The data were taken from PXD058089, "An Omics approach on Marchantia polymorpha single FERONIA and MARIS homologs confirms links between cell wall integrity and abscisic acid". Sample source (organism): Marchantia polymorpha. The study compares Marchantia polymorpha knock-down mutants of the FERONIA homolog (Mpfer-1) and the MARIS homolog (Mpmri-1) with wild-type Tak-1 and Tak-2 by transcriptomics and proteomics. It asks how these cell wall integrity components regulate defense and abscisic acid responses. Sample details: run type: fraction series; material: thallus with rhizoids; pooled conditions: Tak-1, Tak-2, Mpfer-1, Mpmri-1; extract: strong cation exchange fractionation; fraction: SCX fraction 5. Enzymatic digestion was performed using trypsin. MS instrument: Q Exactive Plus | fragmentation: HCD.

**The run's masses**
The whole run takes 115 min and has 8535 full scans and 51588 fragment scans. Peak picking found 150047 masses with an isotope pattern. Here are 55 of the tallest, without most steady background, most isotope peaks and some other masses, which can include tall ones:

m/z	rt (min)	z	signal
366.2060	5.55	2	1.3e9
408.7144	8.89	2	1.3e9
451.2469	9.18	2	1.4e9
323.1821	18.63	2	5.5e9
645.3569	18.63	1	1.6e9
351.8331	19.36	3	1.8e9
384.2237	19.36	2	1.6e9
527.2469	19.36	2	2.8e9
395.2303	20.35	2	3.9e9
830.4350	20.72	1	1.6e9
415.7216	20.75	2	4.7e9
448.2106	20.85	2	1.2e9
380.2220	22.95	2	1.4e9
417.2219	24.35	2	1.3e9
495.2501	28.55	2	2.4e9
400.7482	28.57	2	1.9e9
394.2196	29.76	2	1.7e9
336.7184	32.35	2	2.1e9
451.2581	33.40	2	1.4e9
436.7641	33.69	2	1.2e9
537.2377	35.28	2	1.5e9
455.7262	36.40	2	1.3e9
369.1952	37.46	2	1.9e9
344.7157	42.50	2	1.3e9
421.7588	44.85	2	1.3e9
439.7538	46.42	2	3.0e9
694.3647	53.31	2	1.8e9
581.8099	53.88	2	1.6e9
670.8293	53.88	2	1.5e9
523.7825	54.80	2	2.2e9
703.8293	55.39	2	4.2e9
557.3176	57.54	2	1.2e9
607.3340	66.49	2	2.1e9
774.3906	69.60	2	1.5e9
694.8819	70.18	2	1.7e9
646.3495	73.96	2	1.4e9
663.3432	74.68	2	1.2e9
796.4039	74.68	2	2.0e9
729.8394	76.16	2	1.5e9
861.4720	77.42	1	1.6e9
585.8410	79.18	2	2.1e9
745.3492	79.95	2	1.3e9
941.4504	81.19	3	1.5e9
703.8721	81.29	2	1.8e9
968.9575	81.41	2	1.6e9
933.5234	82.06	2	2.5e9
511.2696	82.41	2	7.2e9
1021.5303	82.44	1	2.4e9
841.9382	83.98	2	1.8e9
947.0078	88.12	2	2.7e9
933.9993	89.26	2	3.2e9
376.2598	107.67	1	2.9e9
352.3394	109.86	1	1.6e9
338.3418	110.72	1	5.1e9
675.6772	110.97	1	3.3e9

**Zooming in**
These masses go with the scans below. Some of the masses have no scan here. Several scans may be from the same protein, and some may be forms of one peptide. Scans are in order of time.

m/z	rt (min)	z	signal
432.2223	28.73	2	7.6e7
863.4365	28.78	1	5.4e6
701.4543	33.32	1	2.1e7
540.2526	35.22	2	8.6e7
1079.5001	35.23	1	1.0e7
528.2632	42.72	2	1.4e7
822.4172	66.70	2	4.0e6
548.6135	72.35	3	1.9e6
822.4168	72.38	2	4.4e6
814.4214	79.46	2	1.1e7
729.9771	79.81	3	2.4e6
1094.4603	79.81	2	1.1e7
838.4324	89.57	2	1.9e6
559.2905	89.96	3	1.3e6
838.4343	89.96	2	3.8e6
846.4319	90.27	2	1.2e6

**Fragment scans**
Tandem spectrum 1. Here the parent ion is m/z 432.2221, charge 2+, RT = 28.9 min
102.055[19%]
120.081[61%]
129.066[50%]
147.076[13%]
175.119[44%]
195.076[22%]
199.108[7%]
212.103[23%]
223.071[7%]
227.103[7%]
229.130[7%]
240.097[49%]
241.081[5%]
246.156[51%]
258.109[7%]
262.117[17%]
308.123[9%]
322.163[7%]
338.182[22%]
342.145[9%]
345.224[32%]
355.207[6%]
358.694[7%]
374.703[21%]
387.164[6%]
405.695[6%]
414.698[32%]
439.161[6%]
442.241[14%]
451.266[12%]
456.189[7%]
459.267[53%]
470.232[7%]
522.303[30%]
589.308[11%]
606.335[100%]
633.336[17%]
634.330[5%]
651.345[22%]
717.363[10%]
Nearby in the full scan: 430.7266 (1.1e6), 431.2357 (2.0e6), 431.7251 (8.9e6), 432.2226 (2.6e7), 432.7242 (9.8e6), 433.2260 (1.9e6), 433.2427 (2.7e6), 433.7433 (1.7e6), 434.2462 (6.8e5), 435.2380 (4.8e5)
Match: EQFNVAR
Estimated probability: 99%
From: Peptide-methionine (R)-S-oxide reductase (Mp_7g06110, A0AAF6BWN3)
Labelled peaks: 102.055 a1; 120.081 immonium F; 175.119 y1; 229.130 y2-NH3; 240.097 b2-H2O; 241.081 b2-NH3; 246.156 y2; 258.109 b2; 262.117 internal FN; 345.224 y3; 387.164 b3-H2O; 442.241 y4-NH3; 459.267 y4; 589.308 y5-NH3; 606.335 y5; 717.363 y6-NH3

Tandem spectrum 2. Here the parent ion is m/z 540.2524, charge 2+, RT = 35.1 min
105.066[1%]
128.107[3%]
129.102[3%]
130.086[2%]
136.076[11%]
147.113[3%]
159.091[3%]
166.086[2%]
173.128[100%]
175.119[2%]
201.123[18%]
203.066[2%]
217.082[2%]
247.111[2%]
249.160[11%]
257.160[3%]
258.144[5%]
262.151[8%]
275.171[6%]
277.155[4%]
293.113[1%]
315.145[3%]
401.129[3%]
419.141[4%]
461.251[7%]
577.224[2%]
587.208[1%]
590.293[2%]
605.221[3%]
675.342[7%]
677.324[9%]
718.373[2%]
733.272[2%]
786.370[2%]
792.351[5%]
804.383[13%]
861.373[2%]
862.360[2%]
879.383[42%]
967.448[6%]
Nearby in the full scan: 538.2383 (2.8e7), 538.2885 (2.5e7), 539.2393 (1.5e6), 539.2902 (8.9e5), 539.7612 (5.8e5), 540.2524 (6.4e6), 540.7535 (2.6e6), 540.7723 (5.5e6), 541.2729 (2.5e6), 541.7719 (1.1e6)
Match: SISDSEWQK
Estimated probability: 99%
From: Peptide-methionine (R)-S-oxide reductase (Mp_7g06110, A0AAF6BWN3)
Labelled peaks: 129.102 y1-H2O; 130.086 y1-NH3; 147.113 y1; 159.091 immonium W; 173.128 a2; 201.123 b2; 203.066 internal SD; 217.082 internal SE; 257.160 y2-H2O; 258.144 y2-NH3; 275.171 y2; 315.145 internal WQ; 419.141 internal SDSE; 461.251 y3; 590.293 y4; 677.324 y5; 792.351 y6; 861.373 y7-H2O; 862.360 y7-NH3; 879.383 y7

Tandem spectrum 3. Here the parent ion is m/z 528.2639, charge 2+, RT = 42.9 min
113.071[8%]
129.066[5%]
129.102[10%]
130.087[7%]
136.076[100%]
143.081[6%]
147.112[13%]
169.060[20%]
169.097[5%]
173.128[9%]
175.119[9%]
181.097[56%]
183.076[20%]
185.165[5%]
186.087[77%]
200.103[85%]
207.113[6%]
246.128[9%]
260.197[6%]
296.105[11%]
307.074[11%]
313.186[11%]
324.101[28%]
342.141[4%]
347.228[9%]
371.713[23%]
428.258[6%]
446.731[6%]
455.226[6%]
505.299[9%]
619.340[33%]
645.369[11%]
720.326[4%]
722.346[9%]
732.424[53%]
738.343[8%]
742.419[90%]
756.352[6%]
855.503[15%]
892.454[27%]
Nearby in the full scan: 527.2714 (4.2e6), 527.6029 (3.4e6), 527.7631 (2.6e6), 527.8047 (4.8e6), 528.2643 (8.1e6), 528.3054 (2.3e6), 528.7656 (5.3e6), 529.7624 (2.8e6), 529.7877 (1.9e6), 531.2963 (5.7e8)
Match: YC[Carbamidomethyl]INSASIK
Estimated probability: 99%
From: Peptide-methionine (R)-S-oxide reductase (Mp_7g06110, A0AAF6BWN3)
Labelled peaks: 129.102 y1-H2O; 130.087 y1-NH3; 136.076 immonium Y; 147.112 y1; 260.197 y2; 296.105 a2; 324.101 b2; 347.228 y3; 446.731 y8²⁺; 505.299 y5; 619.340 y6; 732.424 y7; 892.454 y8

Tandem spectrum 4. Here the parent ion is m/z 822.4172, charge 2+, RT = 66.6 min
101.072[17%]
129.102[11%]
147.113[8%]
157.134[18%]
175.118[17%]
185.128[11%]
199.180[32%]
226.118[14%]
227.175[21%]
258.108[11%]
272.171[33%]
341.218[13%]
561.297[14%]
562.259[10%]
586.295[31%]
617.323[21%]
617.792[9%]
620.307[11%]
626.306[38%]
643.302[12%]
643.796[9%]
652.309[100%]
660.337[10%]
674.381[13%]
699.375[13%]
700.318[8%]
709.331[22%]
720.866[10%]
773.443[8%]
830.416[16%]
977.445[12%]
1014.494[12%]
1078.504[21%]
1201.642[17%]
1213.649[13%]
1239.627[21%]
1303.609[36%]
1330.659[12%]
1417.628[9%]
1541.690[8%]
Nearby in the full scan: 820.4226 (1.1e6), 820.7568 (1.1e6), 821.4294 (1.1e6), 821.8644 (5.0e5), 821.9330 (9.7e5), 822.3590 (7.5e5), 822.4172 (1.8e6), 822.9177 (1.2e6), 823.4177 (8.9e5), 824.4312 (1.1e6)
Match: LINPQTM[Oxidation]MLGQEPR
Estimated probability: 95%
From: MPN domain-containing protein (AXG93_4142s1060, A0A176WMZ9)
Labelled peaks: 101.072 immonium Q; 175.118 y1; 199.180 a2; 226.118 internal PQ; 227.175 b2; 258.108 internal QE; 272.171 y2; 341.218 b3; 586.295 y5; 620.307 y11-CH4SO²⁺; 643.302 y11-H2O²⁺; 643.796 y11-NH3²⁺; 652.309 y11²⁺; 699.375 y6; 700.318 y12-H2O²⁺; 709.331 y12²⁺; 830.416 y7; 977.445 y8; 1014.494 y9-CH4SO; 1078.504 y9; 1303.609 y11

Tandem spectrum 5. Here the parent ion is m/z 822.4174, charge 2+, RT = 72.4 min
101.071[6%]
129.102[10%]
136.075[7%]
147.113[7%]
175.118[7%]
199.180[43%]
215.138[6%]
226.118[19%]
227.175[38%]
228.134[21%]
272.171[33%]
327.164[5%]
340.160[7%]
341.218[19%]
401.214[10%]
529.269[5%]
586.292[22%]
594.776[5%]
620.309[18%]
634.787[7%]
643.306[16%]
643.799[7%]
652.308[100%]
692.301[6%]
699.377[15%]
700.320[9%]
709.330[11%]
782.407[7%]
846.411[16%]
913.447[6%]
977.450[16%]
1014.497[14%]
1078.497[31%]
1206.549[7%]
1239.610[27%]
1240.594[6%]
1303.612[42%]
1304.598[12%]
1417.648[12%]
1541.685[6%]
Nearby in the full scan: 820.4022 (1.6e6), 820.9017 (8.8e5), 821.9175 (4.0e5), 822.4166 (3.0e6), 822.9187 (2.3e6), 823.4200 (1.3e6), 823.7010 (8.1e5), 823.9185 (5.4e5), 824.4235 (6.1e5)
Same precursor as scan 4, but 6 min later. A modification may sit on another residue here, which would move the fragments between the two sites. The peaks in common include scan 4's y2, y5, y6, y8, y9, y11, y11²⁺ and y12²⁺.
Match: LINPQTMM[Oxidation]LGQEPR
Estimated probability: 98%
From: MPN domain-containing protein (AXG93_4142s1060, A0A176WMZ9)
Labelled peaks: 101.071 immonium Q; 175.118 y1; 199.180 a2; 226.118 internal PQ; 227.175 b2; 228.134 internal IN; 272.171 y2; 327.164 internal PQT; 340.160 internal NPQ; 341.218 b3; 401.214 y3; 529.269 y4; 586.292 y5; 594.776 y10-H2O²⁺; 620.309 y11-CH4SO²⁺; 643.306 y11-H2O²⁺; 643.799 y11-NH3²⁺; 652.308 y11²⁺; 699.377 y6; 700.320 y12-H2O²⁺; 709.330 y12²⁺; 846.411 y7; 913.447 y8-CH4SO; 977.450 y8; 1014.497 y9-CH4SO; 1078.497 y9; 1206.549 y10; 1239.610 y11-CH4SO; 1303.612 y11; 1417.648 y12

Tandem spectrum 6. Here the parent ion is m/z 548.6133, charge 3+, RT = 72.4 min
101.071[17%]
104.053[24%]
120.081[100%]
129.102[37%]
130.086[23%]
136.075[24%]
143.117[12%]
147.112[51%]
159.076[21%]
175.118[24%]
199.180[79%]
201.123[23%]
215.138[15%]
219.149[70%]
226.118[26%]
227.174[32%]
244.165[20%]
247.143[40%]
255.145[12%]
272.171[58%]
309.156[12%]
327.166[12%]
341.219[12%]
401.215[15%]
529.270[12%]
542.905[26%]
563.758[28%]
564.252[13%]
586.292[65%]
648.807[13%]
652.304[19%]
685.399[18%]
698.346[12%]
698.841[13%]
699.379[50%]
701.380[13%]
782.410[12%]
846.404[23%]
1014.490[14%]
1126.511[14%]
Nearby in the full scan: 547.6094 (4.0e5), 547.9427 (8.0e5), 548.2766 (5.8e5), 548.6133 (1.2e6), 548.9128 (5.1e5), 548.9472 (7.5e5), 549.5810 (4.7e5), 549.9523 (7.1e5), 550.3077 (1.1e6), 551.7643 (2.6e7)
The same neutral mass as scan 4, at another charge, but 6 min later. A modification may sit on another residue here, which would move the fragments between the two sites. The peaks in common include scan 4's b2, b3, y1, y2, y5, y6 and y11²⁺.
Match: LINPQTMM[Oxidation]LGQEPR
Estimated probability: 90%
Next best: LINPQTM[Oxidation]MLGQEPR (prob. 5%)
From: MPN domain-containing protein (AXG93_4142s1060, A0A176WMZ9)
Labelled peaks (first sequence): 101.071 immonium Q; 104.053 immonium M; 175.118 y1; 199.180 a2; 227.174 b2; 255.145 y2-NH3; 272.171 y2; 309.156 internal PQT-H2O; 327.166 internal PQT; 341.219 b3; 401.215 y3; 529.270 y4; 586.292 y5; 652.304 y11²⁺; 699.379 y6; 782.410 y7-CH4SO; 846.404 y7

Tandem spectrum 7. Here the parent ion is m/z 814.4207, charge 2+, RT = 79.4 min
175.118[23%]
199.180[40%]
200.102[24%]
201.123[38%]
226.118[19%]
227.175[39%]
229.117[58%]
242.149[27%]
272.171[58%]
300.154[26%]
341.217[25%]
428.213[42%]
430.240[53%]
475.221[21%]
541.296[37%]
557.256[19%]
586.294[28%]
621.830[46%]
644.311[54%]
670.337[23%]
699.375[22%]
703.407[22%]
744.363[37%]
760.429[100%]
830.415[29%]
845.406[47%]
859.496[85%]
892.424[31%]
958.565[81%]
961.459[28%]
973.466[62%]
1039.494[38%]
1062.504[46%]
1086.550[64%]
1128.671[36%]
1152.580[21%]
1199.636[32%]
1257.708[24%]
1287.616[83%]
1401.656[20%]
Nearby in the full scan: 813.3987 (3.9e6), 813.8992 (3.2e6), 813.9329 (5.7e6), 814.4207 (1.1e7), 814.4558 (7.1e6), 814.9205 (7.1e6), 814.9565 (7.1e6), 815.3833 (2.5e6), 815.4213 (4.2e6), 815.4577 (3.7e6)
Relative to scan 6, this peptide measures about 15.99 Da lighter. Recurring here: that scan's b2, b3, y1, y2, y5 and y6. Shifted by that mass, divided by the ion's charge: scan 6's y7 to 830.415, y11²⁺ to 644.311.
Match: LINPQTMMLGQEPR
Estimated probability: 99%
From: MPN domain-containing protein (AXG93_4142s1060, A0A176WMZ9)
Labelled peaks: 175.118 y1; 199.180 a2; 227.175 b2; 272.171 y2; 341.217 b3; 428.213 internal LGQE; 586.294 y5; 644.311 y11²⁺; 699.375 y6; 830.415 y7; 961.459 y8; 1062.504 y9; 1287.616 y11; 1401.656 y12

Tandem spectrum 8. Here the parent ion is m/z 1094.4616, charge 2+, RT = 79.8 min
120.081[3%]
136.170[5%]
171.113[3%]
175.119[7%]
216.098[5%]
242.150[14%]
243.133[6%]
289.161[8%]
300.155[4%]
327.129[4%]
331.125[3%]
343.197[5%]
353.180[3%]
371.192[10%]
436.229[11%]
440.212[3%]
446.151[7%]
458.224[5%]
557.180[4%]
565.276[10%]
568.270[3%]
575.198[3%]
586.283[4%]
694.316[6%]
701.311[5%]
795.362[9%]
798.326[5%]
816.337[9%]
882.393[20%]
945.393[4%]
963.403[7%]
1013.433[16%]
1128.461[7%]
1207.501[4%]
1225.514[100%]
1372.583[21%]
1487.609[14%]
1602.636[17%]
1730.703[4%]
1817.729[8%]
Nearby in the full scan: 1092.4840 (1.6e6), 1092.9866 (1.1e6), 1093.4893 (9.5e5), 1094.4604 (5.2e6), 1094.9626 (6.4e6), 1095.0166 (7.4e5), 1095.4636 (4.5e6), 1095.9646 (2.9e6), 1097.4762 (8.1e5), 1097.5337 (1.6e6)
Match: AGLESQDDFPDMSTEEFNR
Estimated probability: 99%
From: ATP-dependent 6-phosphofructokinase (PFK, A0A176VE92)
Labelled peaks: 120.081 immonium F; 171.113 internal GL; 175.119 y1; 216.098 internal SQ; 242.150 b3; 243.133 internal LE; 289.161 y2; 300.155 internal GLE; 331.125 internal SQD; 343.197 a4; 353.180 b4-H2O; 371.192 b4; 436.229 y3; 440.212 b5-H2O; 446.151 internal SQDD; 458.224 b5; 565.276 y4; 568.270 b6-H2O; 586.283 b6; 694.316 y5; 701.311 b7; 795.362 y6; 798.326 b8-H2O; 816.337 b8; 882.393 y7; 945.393 b9-H2O; 963.403 b9; 1013.433 y8; 1128.461 y9; 1207.501 y10-H2O; 1225.514 y10; 1372.583 y11; 1487.609 y12; 1602.636 y13; 1730.703 y14; 1817.729 y15

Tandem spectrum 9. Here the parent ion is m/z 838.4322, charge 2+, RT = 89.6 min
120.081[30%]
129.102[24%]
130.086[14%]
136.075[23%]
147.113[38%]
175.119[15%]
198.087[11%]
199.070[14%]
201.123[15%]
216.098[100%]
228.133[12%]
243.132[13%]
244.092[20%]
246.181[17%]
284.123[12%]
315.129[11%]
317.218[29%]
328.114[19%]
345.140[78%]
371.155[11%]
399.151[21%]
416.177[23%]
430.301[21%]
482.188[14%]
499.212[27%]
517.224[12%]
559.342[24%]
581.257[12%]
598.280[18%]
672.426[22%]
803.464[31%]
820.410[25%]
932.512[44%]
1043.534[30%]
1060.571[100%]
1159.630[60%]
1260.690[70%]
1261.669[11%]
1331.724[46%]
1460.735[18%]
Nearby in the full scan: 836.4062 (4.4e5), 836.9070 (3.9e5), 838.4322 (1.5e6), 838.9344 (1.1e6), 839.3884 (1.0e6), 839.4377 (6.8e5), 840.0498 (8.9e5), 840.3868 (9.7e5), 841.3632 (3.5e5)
Match: TNEATVQEMLELAVK
Estimated probability: 99%
From: a variant or close relative of MPN domain-containing protein (AXG93_4142s1060, A0A176WMZ9)
Labelled peaks: 129.102 y1-H2O; 130.086 y1-NH3; 147.113 y1; 198.087 b2-H2O; 199.070 b2-NH3; 201.123 internal TV; 216.098 b2; 228.133 internal VQ; 243.132 internal LE; 244.092 internal NE; 246.181 y2; 315.129 internal NEA; 317.218 y3; 328.114 b3-NH3; 345.140 b3; 399.151 b4-NH3; 416.177 b4; 430.301 y4; 499.212 b5-H2O; 517.224 b5; 559.342 y5; 598.280 b6-H2O; 672.426 y6; 803.464 y7; 932.512 y8; 1043.534 y9-NH3; 1060.571 y9; 1159.630 y10; 1260.690 y11; 1331.724 y12

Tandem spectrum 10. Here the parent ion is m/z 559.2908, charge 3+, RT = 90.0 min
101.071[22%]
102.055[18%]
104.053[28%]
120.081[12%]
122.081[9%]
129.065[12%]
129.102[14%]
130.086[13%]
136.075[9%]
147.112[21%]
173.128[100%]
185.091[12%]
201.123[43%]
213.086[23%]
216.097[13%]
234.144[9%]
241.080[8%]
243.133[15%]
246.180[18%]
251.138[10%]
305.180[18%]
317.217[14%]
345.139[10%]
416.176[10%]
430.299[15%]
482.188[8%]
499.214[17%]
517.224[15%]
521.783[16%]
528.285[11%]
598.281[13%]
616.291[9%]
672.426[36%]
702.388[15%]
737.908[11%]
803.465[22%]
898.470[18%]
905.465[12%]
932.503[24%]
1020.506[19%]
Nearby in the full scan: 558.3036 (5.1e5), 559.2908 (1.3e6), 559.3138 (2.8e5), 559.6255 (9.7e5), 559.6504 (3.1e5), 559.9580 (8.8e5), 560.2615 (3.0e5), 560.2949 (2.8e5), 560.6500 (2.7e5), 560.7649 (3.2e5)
The same neutral mass as scan 9, at another charge and at about the same time. Shared peaks include scan 9's b5, y1, y2, y3, y4, y6, y7 and y8.
Match: TNEATVQEMLELAVK
Estimated probability: 99%
From: a variant or close relative of MPN domain-containing protein (AXG93_4142s1060, A0A176WMZ9)
Labelled peaks: 101.071 immonium Q; 102.055 immonium E; 104.053 immonium M; 129.102 y1-H2O; 130.086 y1-NH3; 147.112 y1; 173.128 internal TV-CO; 201.123 internal TV; 216.097 b2; 243.133 internal LE; 246.180 y2; 317.217 y3; 345.139 b3; 416.176 b4; 430.299 y4; 499.214 b5-H2O; 517.224 b5; 521.783 y9-H2O²⁺; 598.281 b6-H2O; 616.291 b6; 672.426 y6; 803.465 y7; 932.503 y8

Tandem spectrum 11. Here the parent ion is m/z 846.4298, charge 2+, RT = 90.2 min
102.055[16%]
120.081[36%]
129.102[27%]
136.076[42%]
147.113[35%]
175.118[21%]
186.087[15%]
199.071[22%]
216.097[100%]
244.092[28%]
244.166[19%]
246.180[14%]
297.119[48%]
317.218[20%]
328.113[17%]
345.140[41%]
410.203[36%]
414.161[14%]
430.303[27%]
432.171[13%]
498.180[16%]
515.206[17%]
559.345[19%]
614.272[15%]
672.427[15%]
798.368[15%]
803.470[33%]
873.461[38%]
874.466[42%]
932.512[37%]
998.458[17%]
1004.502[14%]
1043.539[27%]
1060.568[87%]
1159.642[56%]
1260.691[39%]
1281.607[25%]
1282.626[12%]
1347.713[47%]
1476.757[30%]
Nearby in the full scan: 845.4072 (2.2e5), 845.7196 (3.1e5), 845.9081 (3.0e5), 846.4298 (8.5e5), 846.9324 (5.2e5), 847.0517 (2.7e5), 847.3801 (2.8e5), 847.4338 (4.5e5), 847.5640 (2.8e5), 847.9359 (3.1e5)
Match: TNESTVQEMLELAVK
Estimated probability: 99%
From: MPN domain-containing protein (AXG93_4142s1060, A0A176WMZ9)
Labelled peaks: 102.055 immonium E; 129.102 y1-H2O; 147.113 y1; 199.071 b2-NH3; 216.097 b2; 244.092 internal NE; 246.180 y2; 317.218 y3; 328.113 b3-NH3; 345.140 b3; 414.161 b4-H2O; 430.303 y4; 432.171 b4; 515.206 b5-H2O; 559.345 y5; 614.272 b6-H2O; 672.427 y6; 803.470 y7; 932.512 y8; 1043.539 y9-NH3; 1060.568 y9; 1159.642 y10; 1260.691 y11; 1347.713 y12; 1476.757 y13

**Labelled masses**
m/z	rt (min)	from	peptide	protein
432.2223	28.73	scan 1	EQFNVAR	Peptide-methionine (R)-S-oxide reductase (A0AAF6BWN3)
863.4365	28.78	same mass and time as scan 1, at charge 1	EQFNVAR	Peptide-methionine (R)-S-oxide reductase (A0AAF6BWN3)
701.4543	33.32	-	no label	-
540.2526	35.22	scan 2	SISDSEWQK	Peptide-methionine (R)-S-oxide reductase (A0AAF6BWN3)
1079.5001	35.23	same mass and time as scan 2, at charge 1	SISDSEWQK	Peptide-methionine (R)-S-oxide reductase (A0AAF6BWN3)
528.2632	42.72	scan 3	YC[Carbamidomethyl]INSASIK	Peptide-methionine (R)-S-oxide reductase (A0AAF6BWN3)
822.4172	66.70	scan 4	LINPQTM[Oxidation]MLGQEPR	MPN domain-containing protein (A0A176WMZ9)
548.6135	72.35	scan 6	LINPQTMM[Oxidation]LGQEPR (site uncertain)	MPN domain-containing protein (A0A176WMZ9)
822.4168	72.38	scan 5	LINPQTMM[Oxidation]LGQEPR	MPN domain-containing protein (A0A176WMZ9)
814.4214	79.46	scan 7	LINPQTMMLGQEPR	MPN domain-containing protein (A0A176WMZ9)
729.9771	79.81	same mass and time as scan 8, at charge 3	AGLESQDDFPDMSTEEFNR	PFK
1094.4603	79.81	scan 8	AGLESQDDFPDMSTEEFNR	PFK
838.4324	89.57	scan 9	TNEATVQEMLELAVK	a variant or close relative of MPN domain-containing protein (A0A176WMZ9)
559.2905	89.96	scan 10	TNEATVQEMLELAVK	a variant or close relative of MPN domain-containing protein (A0A176WMZ9)
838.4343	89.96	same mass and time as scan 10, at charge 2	TNEATVQEMLELAVK	a variant or close relative of MPN domain-containing protein (A0A176WMZ9)
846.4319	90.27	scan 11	TNESTVQEMLELAVK	MPN domain-containing protein (A0A176WMZ9)

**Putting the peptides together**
- Scans 1, 2 and 3: 3 peptides of Peptide-methionine (R)-S-oxide reductase (Mp_7g06110, A0AAF6BWN3). These scans cover residues 98-106, 111-117 and 211-219 of its 225 residues.
- Scans 4, 5, 6, 7, 9, 10 and 11: 3 peptides of MPN domain-containing protein (AXG93_4142s1060, A0A176WMZ9) or of its close relatives.